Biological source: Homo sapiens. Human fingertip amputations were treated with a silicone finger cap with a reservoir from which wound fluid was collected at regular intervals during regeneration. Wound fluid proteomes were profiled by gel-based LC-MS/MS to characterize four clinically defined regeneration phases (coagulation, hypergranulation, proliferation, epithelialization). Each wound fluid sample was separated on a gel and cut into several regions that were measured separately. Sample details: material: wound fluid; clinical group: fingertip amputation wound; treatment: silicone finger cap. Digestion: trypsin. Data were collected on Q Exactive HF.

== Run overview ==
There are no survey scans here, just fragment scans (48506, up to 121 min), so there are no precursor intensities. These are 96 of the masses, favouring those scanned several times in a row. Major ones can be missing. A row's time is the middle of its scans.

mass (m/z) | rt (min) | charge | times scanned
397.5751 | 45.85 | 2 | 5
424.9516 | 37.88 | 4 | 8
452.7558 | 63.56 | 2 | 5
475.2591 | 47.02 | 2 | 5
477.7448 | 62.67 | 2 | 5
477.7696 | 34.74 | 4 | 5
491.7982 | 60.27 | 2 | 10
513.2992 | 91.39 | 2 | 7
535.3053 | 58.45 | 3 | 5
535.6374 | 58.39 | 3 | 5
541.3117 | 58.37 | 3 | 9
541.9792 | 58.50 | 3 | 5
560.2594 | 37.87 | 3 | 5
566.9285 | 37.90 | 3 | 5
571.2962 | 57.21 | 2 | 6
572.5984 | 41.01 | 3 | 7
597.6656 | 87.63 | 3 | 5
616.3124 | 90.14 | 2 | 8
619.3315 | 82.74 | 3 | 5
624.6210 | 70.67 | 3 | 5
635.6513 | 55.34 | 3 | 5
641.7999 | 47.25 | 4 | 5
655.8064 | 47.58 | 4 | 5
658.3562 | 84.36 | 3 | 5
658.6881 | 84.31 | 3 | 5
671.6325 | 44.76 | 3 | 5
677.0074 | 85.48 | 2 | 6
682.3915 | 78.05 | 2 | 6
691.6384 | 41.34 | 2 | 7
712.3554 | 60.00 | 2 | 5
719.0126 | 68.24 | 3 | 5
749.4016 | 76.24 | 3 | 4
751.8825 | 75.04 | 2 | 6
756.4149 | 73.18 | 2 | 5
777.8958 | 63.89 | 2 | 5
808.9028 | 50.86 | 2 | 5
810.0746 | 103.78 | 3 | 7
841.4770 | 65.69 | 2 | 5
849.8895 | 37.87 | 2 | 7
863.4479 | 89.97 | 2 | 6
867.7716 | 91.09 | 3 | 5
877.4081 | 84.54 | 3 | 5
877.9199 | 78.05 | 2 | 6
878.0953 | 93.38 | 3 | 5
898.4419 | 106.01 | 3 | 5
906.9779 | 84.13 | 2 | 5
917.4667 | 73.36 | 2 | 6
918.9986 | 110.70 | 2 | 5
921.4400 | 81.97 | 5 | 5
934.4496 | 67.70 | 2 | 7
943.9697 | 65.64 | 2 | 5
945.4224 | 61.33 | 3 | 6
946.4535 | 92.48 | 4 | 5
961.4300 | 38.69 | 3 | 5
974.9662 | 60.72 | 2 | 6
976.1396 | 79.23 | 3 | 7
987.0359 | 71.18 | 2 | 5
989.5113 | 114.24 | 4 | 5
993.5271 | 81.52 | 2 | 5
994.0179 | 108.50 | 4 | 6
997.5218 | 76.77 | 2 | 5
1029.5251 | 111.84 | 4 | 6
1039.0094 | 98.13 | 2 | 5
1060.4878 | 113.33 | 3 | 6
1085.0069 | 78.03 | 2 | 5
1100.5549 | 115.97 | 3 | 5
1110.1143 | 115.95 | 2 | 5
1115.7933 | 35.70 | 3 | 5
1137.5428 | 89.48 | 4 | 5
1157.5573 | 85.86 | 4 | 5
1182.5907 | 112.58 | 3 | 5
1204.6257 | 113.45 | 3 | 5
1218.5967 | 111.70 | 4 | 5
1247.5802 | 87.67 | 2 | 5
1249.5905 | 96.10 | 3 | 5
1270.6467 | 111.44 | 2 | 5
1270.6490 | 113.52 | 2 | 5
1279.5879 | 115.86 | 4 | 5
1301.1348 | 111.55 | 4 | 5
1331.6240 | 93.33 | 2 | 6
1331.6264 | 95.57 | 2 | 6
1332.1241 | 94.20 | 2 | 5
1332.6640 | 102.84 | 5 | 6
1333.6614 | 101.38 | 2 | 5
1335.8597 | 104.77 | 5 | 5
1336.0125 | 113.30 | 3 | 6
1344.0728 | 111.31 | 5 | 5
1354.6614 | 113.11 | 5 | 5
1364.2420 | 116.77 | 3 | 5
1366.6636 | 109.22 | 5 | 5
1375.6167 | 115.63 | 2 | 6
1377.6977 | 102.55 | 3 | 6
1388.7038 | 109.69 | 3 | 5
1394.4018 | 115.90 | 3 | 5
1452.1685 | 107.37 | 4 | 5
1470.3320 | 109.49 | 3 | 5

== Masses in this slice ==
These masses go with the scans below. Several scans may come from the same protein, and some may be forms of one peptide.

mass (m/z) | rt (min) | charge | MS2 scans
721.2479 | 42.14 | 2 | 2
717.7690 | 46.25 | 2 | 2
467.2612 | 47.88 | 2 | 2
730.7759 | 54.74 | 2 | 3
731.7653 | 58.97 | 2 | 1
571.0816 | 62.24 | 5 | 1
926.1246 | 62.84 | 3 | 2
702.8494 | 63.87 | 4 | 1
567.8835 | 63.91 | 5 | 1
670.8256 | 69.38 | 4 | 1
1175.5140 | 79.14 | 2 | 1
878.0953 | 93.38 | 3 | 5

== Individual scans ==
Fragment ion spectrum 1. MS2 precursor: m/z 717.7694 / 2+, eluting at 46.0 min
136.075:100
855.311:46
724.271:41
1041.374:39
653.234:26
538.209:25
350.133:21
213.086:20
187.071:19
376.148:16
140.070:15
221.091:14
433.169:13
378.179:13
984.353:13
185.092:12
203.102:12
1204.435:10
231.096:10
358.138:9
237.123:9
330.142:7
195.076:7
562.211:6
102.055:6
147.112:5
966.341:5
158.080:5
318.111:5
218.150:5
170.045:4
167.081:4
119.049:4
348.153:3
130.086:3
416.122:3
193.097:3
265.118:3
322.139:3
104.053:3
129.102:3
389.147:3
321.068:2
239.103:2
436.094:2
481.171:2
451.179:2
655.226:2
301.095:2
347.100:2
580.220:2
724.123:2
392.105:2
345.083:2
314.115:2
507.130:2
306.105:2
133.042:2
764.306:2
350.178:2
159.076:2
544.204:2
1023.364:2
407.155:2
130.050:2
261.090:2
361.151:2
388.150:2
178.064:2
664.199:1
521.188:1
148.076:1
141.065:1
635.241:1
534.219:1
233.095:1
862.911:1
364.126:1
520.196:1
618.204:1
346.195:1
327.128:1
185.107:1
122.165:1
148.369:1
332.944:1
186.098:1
Ions assigned:
- imm Y, 136.075
- y7, 855.311
- y6, 724.271
- y9, 1041.374
- y5, 653.234
- y4, 538.209
- YGE internal, 350.133
- b2-18, 213.086
- GE internal, 187.071
- b3-18, 376.148
- YG internal, 221.091
- b4-18, 433.169
- y3, 378.179
- y8, 984.353
- a2, 203.102
- y10, 1204.435
- b2, 231.096
- TY-28 internal, 237.123
- b5-18, 562.211
- a1, 102.055
- y1, 147.112
- y8-18, 966.341
- GEM internal, 318.111
- y2, 218.150
- y1-17, 130.086
- YG-28 internal, 193.097
- TY internal, 265.118
- TYG internal, 322.139
- imm M, 104.053
- y1-18, 129.102
- GEMA internal, 389.147
- C[+57.0215]C[+57.0215] internal, 321.068
- DC[+57.0215]C[+57.0215] internal, 436.094
- YGEM internal, 481.171
- b4, 451.179
- ADC[+57.0215] internal, 347.100
- b5, 580.220
- C[+57.0215]C[+57.0215]A internal, 392.105
- ADC[+57.0215]C[+57.0215] internal, 507.130
- imm C(cam), 133.042
- GE-28 internal, 159.076
- y9-18, 1023.364
- EM internal, 261.090
- y3-17, 361.151
- y9(2+), 521.188
- EM-28 internal, 233.095
- y4-18, 520.196
Candidates, best first:
#1 ETYGEMADC[+57.0215]C[+57.0215]AK (99%)

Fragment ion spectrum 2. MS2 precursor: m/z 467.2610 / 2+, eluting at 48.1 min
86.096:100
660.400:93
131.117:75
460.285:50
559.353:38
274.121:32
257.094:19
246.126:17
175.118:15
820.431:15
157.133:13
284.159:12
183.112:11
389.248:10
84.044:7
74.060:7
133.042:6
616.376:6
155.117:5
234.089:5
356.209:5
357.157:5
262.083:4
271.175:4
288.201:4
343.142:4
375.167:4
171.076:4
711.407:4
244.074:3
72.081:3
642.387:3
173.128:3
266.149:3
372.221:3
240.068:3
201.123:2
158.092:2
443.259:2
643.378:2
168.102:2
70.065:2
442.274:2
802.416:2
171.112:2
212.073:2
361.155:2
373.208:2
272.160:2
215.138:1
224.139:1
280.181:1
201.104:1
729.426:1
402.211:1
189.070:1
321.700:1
Ions assigned:
- imm L/I, 86.096
- y6, 660.400
- y4, 460.285
- y5, 559.353
- b2, 274.121
- a2, 246.126
- y1, 175.118
- y7, 820.431
- TV-18 internal, 183.112
- y3, 389.248
- imm T, 74.060
- imm C(cam), 133.042
- C[+57.0215]T-28 internal, 234.089
- b3-18, 357.157
- C[+57.0215]T internal, 262.083
- y2-17, 271.175
- y2, 288.201
- C[+57.0215]TV-18 internal, 343.142
- b3, 375.167
- C[+57.0215]T-18 internal, 244.074
- imm V, 72.081
- y6-18, 642.387
- TV-28 internal, 173.128
- y3-17, 372.221
- TV internal, 201.123
- y1-17, 158.092
- y4-17, 443.259
- y6-17, 643.378
- y4-18, 442.274
- y7-18, 802.416
- VA internal, 171.112
- C[+57.0215]TV internal, 361.155
- TVAT internal, 373.208
- TVA internal, 272.160
- TL internal, 215.138
- y5(2+), 280.181
- y6-18(2+), 321.700
Candidates, best first:
#1 LC[+57.0215]TVATLR (99%)

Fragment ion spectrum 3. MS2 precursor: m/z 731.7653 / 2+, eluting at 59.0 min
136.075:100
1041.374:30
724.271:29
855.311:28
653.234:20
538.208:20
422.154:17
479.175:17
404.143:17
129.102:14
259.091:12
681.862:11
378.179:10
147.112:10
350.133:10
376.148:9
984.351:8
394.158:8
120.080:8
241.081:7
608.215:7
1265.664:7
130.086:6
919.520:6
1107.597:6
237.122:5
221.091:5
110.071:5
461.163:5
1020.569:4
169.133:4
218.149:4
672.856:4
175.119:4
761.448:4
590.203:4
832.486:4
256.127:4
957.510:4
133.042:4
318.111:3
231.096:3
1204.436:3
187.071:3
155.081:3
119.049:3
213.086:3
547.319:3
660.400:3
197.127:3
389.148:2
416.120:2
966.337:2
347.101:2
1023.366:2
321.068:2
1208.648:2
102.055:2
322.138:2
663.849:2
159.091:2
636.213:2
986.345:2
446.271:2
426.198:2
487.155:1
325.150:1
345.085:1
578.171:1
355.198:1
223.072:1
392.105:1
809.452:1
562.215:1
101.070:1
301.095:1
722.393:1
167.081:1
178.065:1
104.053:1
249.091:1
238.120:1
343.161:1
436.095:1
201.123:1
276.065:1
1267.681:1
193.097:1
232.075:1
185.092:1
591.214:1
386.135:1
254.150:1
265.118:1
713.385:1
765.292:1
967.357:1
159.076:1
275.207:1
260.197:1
Relative to scan 1, the neutral mass is about 27.99 Da heavier. Recurring here: that scan's y3, y4, y5, y6, y7, y8, y9 and y10. Moved by the same mass: scan 1's b2 to 259.091, b4 to 479.175, b5 to 608.215.
Ions assigned:
- imm Y, 136.075
- y9, 1041.374
- y6, 724.271
- y7, 855.311
- y5, 653.234
- y4, 538.208
- b3, 422.154
- b4, 479.175
- b3-18, 404.143
- y1-18, 129.102
- b2, 259.091
- y3, 378.179
- y1, 147.112
- YGE internal, 350.133
- y8, 984.351
- a3, 394.158
- b2-18, 241.081
- b5, 608.215
- y1-17, 130.086
- TY-28 internal, 237.122
- YG internal, 221.091
- b4-18, 461.163
- y2, 218.149
- b5-18, 590.203
- imm C(cam), 133.042
- GEM internal, 318.111
- a2, 231.096
- y10, 1204.436
- GE internal, 187.071
- GEMA internal, 389.148
- y8-18, 966.337
- ADC[+57.0215] internal, 347.101
- y9-18, 1023.366
- C[+57.0215]C[+57.0215] internal, 321.068
- imm E, 102.055
- TYG internal, 322.138
- y5-17, 636.213
- C[+57.0215]C[+57.0215]A internal, 392.105
- imm M, 104.053
- DC[+57.0215]C[+57.0215] internal, 436.095
- y2-17, 201.123
- DC[+57.0215] internal, 276.065
- YG-28 internal, 193.097
- C[+57.0215]A internal, 232.075
- TY internal, 265.118
- GE-28 internal, 159.076
Candidates, best first:
#1 [+27.9949]-ETYGEMADC[+57.0215]C[+57.0215]AK (75%)
#2 ET[+27.9949]YGEMADC[+57.0215]C[+57.0215]AK (10%)
Localization is not certain.

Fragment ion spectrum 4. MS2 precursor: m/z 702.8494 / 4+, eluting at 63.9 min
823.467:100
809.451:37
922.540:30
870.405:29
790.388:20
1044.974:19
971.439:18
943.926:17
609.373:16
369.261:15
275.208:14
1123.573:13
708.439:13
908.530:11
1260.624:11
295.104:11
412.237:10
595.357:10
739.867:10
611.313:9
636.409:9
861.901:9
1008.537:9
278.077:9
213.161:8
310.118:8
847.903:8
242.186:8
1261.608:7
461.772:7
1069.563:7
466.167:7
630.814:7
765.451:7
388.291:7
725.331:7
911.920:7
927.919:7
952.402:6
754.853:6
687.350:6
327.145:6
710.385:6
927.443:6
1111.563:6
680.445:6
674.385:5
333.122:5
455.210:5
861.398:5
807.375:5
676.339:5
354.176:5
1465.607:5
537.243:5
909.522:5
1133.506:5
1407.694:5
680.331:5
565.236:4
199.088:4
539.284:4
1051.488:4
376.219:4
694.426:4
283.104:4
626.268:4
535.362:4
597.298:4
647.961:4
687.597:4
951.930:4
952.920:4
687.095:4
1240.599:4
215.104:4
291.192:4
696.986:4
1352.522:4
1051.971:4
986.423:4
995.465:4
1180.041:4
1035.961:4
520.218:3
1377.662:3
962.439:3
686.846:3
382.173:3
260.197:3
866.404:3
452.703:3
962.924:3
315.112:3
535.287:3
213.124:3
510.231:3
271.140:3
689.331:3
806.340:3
Ions assigned:
- b7, 823.467
- b8, 922.540
- y14(2+), 870.405
- y13(2+), 790.388
- y15(2+), 943.926
- b5, 609.373
- b3, 369.261
- y2, 275.208
- y9, 1123.573
- b6, 708.439
- y10, 1260.624
- b7(2+), 412.237
- y12(2+), 739.867
- y5, 636.409
- y14-17(2+), 861.901
- y8, 1008.537
- b2, 213.161
- LK internal, 242.186
- b8(2+), 461.772
- b9, 1069.563
- y10(2+), 630.814
- y6, 765.451
- y3, 388.291
- y15-64(2+), 911.920
- prec-64(4+) 13C2, 687.350
- a6, 680.445
- C[+57.0215]TA internal, 333.122
- PE[+14.0157]VD internal, 455.210
- y14-18(2+), 861.398
- y11, 1407.694
- y4, 535.362
- prec-64(4+) 13C3, 687.597
- prec-64(4+) 13C, 687.095
- VD internal, 215.104
- prec-64(4+), 686.846
- C[+57.0215]TA-18 internal, 315.112
- b9(2+), 535.287
Candidates, best first:
#1 LVRPE[+14.0157]VDVM[+15.9949]C[+57.0215]TAFHDNEETFLKK (75%)
#2 LVRPEVD[+14.0157]VM[+15.9949]C[+57.0215]TAFHDNEETFLKK (10%)
#3 other (15%)
Localization is not certain.

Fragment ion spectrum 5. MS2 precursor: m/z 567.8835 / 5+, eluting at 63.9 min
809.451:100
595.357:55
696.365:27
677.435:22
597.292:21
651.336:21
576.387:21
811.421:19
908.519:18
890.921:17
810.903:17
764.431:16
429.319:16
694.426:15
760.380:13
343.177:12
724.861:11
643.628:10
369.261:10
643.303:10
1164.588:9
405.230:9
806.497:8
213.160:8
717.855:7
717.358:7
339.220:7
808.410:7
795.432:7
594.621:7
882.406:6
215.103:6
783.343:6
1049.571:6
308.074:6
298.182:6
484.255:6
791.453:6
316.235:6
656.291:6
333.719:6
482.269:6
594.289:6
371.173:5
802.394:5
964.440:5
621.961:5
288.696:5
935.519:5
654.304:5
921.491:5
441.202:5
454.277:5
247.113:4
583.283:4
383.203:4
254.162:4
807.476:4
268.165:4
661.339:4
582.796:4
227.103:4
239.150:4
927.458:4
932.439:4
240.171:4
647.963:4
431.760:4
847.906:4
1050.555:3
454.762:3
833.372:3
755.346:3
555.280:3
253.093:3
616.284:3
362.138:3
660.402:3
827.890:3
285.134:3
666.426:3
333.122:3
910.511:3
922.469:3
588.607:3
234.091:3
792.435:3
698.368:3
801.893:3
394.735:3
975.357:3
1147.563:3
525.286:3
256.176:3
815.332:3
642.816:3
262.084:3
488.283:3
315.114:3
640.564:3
Ions assigned:
- b7, 809.451
- b5, 595.357
- b8, 908.519
- b6, 694.426
- b3, 369.261
- b7(2+), 405.230
- b2, 213.160
- b5(2+), 298.182
- VRPE internal, 482.269
- y15(2+), 964.440
- RPE internal, 383.203
- b14-18(2+), 847.906
- b8(2+), 454.762
- a6, 666.426
- C[+57.0215]TA internal, 333.122
- C[+57.0215]TA-18 internal, 315.114
Candidates, best first:
#1 LVRPEVDVMC[+57.0215]TAFH[+57.0215]DNEETFLKK (15%)
#2 LVRPEVDVMC[+57.0215]TAFHDNEETFLK[+57.0215]K (10%)
#3 other (75%)
Localization is not certain.

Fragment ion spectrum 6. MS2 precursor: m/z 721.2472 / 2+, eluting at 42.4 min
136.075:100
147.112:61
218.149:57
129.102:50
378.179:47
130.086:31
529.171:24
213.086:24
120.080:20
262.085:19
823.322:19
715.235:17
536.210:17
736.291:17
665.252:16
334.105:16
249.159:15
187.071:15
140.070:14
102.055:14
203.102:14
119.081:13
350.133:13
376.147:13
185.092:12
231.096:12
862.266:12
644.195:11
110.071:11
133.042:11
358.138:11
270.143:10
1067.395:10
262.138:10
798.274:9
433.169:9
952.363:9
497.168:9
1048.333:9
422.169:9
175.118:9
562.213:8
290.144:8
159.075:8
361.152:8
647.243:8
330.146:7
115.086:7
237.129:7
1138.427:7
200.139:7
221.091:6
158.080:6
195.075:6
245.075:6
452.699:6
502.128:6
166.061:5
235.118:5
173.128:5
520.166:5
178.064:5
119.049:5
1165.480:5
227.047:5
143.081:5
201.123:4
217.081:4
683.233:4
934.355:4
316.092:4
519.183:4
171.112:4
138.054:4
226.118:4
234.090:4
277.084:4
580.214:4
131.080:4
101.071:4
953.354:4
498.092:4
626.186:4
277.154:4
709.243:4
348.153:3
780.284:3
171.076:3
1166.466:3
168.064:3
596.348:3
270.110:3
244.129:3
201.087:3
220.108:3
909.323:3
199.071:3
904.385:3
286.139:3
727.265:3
Compared with scan 1, the neutral mass is about 6.96 Da heavier. Shared peaks include that scan's b2, y1, y2 and y3. Shifted by that mass: that scan's y7 to 862.266, y9 to 1048.333.
Ions assigned:
- imm Y, 136.075
- y1, 147.112
- y2, 218.149
- y1-18, 129.102
- y3, 378.179
- y1-17, 130.086
- y4, 529.171
- b2-18, 213.086
- y6, 715.235
- GEM[+15.9949] internal, 334.105
- GE internal, 187.071
- a1, 102.055
- a2, 203.102
- YGE internal, 350.133
- b3-18, 376.147
- b2, 231.096
- y7, 862.266
- y5, 644.195
- imm C(cam), 133.042
- y7-64, 798.274
- b4-18, 433.169
- YGEM[+15.9949] internal, 497.168
- y9, 1048.333
- b5-18, 562.213
- GE-28 internal, 159.075
- y3-17, 361.152
- y2-18, 200.139
- YG internal, 221.091
- y2-17, 201.123
- GEM[+15.9949]-18 internal, 316.092
- EM[+15.9949] internal, 277.084
- ADC[+47.9847]C[+57.0215] internal, 498.092
- y5-18, 626.186
- b6-18, 709.243
- b7-18, 780.284
Candidates, best first:
#1 ETYGEM[+15.9949]ADC[+47.9847]C[+57.0215]AK (90%)

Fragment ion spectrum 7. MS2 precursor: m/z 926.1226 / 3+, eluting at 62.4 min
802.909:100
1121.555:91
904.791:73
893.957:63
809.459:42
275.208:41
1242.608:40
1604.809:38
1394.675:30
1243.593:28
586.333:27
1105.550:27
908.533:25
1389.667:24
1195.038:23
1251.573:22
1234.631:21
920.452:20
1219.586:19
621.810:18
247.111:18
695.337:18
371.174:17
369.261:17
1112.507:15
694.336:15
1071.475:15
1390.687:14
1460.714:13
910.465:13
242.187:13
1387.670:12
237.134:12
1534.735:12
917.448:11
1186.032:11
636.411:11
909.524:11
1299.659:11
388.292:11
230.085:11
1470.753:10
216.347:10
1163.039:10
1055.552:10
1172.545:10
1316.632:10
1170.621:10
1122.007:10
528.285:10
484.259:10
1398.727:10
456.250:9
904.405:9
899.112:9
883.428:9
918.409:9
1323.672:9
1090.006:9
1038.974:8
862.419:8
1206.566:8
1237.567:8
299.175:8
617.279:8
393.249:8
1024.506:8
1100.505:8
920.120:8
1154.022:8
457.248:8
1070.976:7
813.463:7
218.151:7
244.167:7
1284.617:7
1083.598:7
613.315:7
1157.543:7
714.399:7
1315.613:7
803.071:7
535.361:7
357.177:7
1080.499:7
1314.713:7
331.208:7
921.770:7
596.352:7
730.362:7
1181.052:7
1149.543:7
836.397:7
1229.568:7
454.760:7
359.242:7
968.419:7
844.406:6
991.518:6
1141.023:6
Ions assigned:
- prec-64(3+), 904.791
- b7, 809.459
- y2, 275.208
- y10, 1242.608
- y9, 1105.550
- b8, 908.533
- y11, 1389.667
- b20(2+), 1195.038
- b21(2+), 1251.573
- prec-17(3+), 920.452
- y10(2+), 621.810
- y11(2+), 695.337
- b3, 369.261
- b19-18(2+), 1112.507
- b12(2+), 694.336
- b18(2+) 13C, 1071.475
- y12, 1460.714
- b12, 1387.670
- b13, 1534.735
- b20-18(2+), 1186.032
- y5, 636.411
- y3, 388.292
- b9, 1055.552
- b11, 1316.632
- b9(2+), 528.285
- b12-64, 1323.672
- prec-18(3+), 920.120
- b18(2+), 1070.976
- b22(2+), 1315.613
- y4, 535.361
- b14(2+), 836.397
- b8(2+), 454.760
- y8-17, 991.518
Candidates, best first:
#1 LVRPEVDVM[+15.9949]C[+57.0215]TAFHD[-18.0106]NEETFLKK (75%)
#2 LVRPEVDVM[+15.9949]C[+57.0215]TAFHDNE[-18.0106]ETFLKK (5%)
#3 LVRPEVDVM[+15.9949]C[+57.0215]TAFHDNEE[-18.0106]TFLKK (5%)
Localization is not certain.

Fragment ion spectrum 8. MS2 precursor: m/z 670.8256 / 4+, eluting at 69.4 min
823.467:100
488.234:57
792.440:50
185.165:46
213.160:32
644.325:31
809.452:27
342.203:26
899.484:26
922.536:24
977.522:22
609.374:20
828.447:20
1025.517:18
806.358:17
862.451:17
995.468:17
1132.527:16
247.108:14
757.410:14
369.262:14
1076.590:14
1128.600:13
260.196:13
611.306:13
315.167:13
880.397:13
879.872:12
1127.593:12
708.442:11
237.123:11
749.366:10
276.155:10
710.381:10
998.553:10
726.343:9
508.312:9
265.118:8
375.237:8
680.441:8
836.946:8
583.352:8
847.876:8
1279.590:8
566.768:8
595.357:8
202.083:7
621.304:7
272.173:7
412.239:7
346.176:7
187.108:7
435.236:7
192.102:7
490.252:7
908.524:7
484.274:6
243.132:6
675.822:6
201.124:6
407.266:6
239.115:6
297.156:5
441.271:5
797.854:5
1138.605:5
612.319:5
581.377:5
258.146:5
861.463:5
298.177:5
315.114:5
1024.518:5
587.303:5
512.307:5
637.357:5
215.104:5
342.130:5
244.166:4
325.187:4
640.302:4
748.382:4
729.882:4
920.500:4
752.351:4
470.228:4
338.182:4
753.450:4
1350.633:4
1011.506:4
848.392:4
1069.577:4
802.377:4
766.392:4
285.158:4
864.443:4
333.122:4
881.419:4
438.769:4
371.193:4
Ions assigned:
- b7, 823.467
- a2, 185.165
- b2, 213.160
- b8, 922.536
- b5, 609.374
- y13(2+), 806.358
- y8, 995.468
- y9, 1132.527
- b3, 369.262
- y2, 260.196
- y14(2+), 879.872
- b6, 708.442
- y6-17, 749.366
- y12(2+), 726.343
- y4, 508.312
- a6, 680.441
- y14-64(2+), 847.876
- y10, 1279.590
- y9(2+), 566.768
- b7(2+), 412.239
- y11(2+), 675.822
- y3, 407.266
- y13-17(2+), 797.854
- a5, 581.377
- C[+57.0215]TA-18 internal, 315.114
- y5, 637.357
- y10(2+), 640.302
- y6-18, 748.382
- y11, 1350.633
- b9, 1069.577
- y6, 766.392
- C[+57.0215]TA internal, 333.122
Candidates, best first:
#1 LVRPE[+14.0157]VDVM[+15.9949]C[+57.0215]TAFHDNEETFLK (80%)
#2 other (20%)

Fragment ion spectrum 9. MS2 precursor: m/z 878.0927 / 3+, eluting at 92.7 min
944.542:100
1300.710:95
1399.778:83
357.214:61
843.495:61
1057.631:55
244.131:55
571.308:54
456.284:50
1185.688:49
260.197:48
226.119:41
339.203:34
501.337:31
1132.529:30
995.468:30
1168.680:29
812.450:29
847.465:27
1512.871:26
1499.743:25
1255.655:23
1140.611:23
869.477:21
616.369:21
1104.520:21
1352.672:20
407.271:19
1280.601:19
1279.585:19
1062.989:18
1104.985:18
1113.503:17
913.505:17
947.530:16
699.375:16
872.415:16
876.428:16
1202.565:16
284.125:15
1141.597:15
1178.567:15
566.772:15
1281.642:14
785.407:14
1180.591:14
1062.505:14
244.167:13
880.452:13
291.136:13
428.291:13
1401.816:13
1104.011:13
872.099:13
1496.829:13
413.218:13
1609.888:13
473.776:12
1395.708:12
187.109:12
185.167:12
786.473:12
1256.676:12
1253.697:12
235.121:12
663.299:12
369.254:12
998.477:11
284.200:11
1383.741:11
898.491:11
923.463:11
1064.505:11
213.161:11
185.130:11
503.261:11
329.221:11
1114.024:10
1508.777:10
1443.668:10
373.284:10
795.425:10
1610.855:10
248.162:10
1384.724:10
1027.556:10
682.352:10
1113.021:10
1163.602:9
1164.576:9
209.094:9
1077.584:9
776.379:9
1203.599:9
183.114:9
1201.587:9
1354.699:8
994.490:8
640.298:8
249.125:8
Ions assigned:
- y2, 260.197
- b6-17(2+), 339.203
- y9, 1132.529
- y8, 995.468
- y3, 407.271
- y10, 1279.585
- b18(2+), 1062.989
- b19-17(2+), 1104.985
- b19(2+), 1113.503
- prec-17(3+), 872.415
- y9(2+), 566.772
- y7, 880.452
- prec-18(3+), 872.099
- a2, 185.167
- b3, 369.254
- b2, 213.161
- b10-17, 1164.576
- y10(2+), 640.298
Candidates, best first:
#1 LVRPEVD[-18.0106]VMC[+57.0215]TAFHDNEETFLK (25%)
#2 LVRPEVDVMC[+57.0215]T[-18.0106]AFHDNEETFLK (10%)
#3 other (65%)
Localization is not certain.

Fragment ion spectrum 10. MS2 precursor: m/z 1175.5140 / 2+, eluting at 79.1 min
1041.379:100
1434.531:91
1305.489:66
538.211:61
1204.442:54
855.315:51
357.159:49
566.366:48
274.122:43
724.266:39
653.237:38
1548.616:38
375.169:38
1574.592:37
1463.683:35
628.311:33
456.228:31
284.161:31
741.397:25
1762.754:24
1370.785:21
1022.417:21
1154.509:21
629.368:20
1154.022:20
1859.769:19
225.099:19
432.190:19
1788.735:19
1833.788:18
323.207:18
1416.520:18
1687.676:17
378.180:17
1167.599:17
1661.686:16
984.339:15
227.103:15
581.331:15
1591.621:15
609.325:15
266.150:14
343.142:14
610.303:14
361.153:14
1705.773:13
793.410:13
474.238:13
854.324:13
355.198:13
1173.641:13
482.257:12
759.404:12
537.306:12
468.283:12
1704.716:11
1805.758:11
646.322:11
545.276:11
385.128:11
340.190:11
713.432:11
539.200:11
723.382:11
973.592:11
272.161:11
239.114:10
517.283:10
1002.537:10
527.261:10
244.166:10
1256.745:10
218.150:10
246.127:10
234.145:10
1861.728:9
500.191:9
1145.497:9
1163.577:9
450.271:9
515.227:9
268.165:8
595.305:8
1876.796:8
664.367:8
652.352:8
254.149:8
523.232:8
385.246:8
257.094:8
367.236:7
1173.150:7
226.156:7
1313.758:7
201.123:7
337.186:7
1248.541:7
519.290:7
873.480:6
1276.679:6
Compared with scan 1, the neutral mass is about 915.49 Da heavier. The peaks in common include that scan's y2, y3, y4, y5, y7, y9 and y10.
Ions assigned:
- y9, 1041.379
- y12, 1434.531
- y11, 1305.489
- y4, 538.211
- y10, 1204.442
- y7, 855.315
- b3-18, 357.159
- b2, 274.122
- y5, 653.237
- b3, 375.169
- y13-17, 1574.592
- b6-18, 628.311
- b4-18, 456.228
- b7-18, 741.397
- y16-17, 1859.769
- C[+57.0215]TVA internal, 432.190
- y15-17, 1788.735
- y12-18, 1416.520
- y14-17, 1687.676
- y3, 378.180
- y13, 1591.621
- y3-17, 361.153
- b4, 474.238
- b7, 759.404
- y15, 1805.758
- b6, 646.322
- b5, 545.276
- TVA internal, 272.161
- a5, 517.283
- b5-18, 527.261
- y2, 218.150
- a2, 246.127
- y16, 1876.796
- TVA-18 internal, 254.149
- VATL internal, 385.246
- y2-17, 201.123
Candidates, best first:
#1 LC[+57.0215]TVATLR[+0.9840]ETYGEMADC[+57.0215]C[+57.0215]AK (90%)

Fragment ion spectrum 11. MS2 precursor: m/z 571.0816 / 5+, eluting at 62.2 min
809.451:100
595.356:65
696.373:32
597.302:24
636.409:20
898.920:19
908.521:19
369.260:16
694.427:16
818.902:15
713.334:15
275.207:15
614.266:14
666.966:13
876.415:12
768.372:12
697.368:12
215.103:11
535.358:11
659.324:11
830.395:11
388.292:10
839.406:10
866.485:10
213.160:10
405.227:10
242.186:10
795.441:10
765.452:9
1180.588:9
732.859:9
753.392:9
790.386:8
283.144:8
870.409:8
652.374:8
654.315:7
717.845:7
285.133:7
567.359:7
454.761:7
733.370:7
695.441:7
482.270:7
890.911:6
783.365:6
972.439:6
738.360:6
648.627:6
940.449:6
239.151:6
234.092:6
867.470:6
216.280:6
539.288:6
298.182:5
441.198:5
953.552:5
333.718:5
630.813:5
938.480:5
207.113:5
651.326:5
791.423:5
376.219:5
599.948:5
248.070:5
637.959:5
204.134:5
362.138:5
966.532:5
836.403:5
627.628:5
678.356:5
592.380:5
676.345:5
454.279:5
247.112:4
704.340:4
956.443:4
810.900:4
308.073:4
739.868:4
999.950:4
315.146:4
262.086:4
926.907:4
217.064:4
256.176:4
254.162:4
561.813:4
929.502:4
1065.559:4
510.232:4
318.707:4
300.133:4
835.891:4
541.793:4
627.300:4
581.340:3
Ions assigned:
- b7, 809.451
- b5, 595.356
- y5, 636.409
- y14(2+), 898.920
- b8, 908.521
- b3, 369.260
- b6, 694.427
- y13(2+), 818.902
- y2, 275.207
- y12(2+), 768.372
- VD internal, 215.103
- y4, 535.358
- y10(2+), 659.324
- y3, 388.292
- b2, 213.160
- b7(2+), 405.227
- LK internal, 242.186
- y6, 765.452
- y9, 1180.588
- y11(2+), 732.859
- FH internal, 285.133
- a5, 567.359
- b8(2+), 454.761
- VRPE internal, 482.270
- y15(2+), 972.439
- y15(3+), 648.627
- C[+57.0215]T-28 internal, 234.092
- b5(2+), 298.182
- PEVD internal, 441.198
- DVM[+15.9949] internal, 362.138
- b14(2+), 836.403
- VM[+15.9949] internal, 247.112
- M[+15.9949]C[+57.0215] internal, 308.073
- C[+57.0215]T internal, 262.086
- VR internal, 256.176
- RP internal, 254.162
- y8, 1065.559
- y5(2+), 318.707
Candidates, best first:
#1 LVRPEVDVM[+15.9949]C[+57.0215]TAFHDNE[+57.0215]ETFLKK (60%)
#2 LVRPEVDVM[+15.9949]C[+57.0215]TAFHD[+57.0215]NEETFLKK (10%)
#3 other (30%)
Localization is not certain.

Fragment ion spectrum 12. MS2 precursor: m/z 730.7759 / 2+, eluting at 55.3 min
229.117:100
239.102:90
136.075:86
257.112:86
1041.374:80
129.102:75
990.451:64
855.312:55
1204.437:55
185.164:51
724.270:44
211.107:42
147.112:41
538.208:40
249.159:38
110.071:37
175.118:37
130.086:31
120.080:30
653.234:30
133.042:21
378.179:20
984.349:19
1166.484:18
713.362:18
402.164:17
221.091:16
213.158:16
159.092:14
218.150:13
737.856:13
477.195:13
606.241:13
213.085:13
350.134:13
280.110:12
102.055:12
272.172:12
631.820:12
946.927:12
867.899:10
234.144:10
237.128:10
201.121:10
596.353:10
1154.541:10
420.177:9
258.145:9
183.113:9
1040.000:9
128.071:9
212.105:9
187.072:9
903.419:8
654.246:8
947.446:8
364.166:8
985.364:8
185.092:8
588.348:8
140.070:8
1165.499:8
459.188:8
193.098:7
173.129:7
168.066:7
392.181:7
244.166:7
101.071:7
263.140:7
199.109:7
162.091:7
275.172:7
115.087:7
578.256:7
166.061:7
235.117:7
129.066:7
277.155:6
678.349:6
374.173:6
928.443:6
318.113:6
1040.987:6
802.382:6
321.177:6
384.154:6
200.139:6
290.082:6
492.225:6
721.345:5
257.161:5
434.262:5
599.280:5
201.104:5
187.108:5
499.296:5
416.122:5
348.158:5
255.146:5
Compared with scan 1, the neutral mass is about 26.01 Da heavier. Shared peaks include scan 1's y3, y4, y5, y6, y7, y8, y9 and y10. Moved by the same mass: scan 1's b2 to 257.112, b4 to 477.195, b5 to 606.241.
Ions assigned:
- a2, 229.117
- b2-18, 239.102
- imm Y, 136.075
- b2, 257.112
- y9, 1041.374
- y1-18, 129.102
- y7, 855.312
- y10, 1204.437
- y6, 724.270
- y1, 147.112
- y4, 538.208
- y1-17, 130.086
- y5, 653.234
- imm C(cam), 133.042
- y3, 378.179
- y8, 984.349
- b3-18, 402.164
- YG internal, 221.091
- y2, 218.150
- b4, 477.195
- b5, 606.241
- YGE internal, 350.134
- imm E, 102.055
- y2-17, 201.121
- b3, 420.177
- a1, 128.071
- GE internal, 187.072
- b4-18, 459.188
- YG-28 internal, 193.098
- a3, 392.181
- y2-18, 200.139
Candidates, best first:
#1 [+26.0157]-ETYGEMADC[+57.0215]C[+57.0215]AK (90%)

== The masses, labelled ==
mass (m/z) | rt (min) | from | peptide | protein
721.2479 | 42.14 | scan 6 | ETYGEM[+15.9949]ADC[+47.9847]C[+57.0215]AK | ALB
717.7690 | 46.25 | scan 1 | ETYGEMADC[+57.0215]C[+57.0215]AK | ALB
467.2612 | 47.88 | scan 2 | LC[+57.0215]TVATLR | ALB
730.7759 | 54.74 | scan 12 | [+26.0157]-ETYGEMADC[+57.0215]C[+57.0215]AK | ALB
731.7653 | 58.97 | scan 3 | [+27.9949]-ETYGEMADC[+57.0215]C[+57.0215]AK (site uncertain) | ALB
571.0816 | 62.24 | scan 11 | LVRPEVDVM[+15.9949]C[+57.0215]TAFHDNE[+57.0215]ETFLKK (uncertain) | ALB, if the peptide is right
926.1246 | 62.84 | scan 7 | LVRPEVDVM[+15.9949]C[+57.0215]TAFHD[-18.0106]NEETFLKK (site uncertain) | ALB
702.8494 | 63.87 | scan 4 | LVRPE[+14.0157]VDVM[+15.9949]C[+57.0215]TAFHDNEETFLKK (site uncertain) | ALB
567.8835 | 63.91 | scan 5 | LVRPEVDVMC[+57.0215]TAFH[+57.0215]DNEETFLKK (only a guess) | ALB, if the peptide is right
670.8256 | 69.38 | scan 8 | LVRPE[+14.0157]VDVM[+15.9949]C[+57.0215]TAFHDNEETFLK (uncertain) | ALB, if the peptide is right
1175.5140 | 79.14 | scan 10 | LC[+57.0215]TVATLR[+0.9840]ETYGEMADC[+57.0215]C[+57.0215]AK | ALB
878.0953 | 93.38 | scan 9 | LVRPEVD[-18.0106]VMC[+57.0215]TAFHDNEETFLK (only a guess) | ALB, if the peptide is right

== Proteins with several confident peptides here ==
- Scans 1, 2, 3, 4, 6, 7, 10 and 12: 4 peptides of Albumin (ALB, P02768). These scans cover residues 98-117 and 139-161 of its 609 residues. Scans 5, 8, 9 and 11 may belong here too.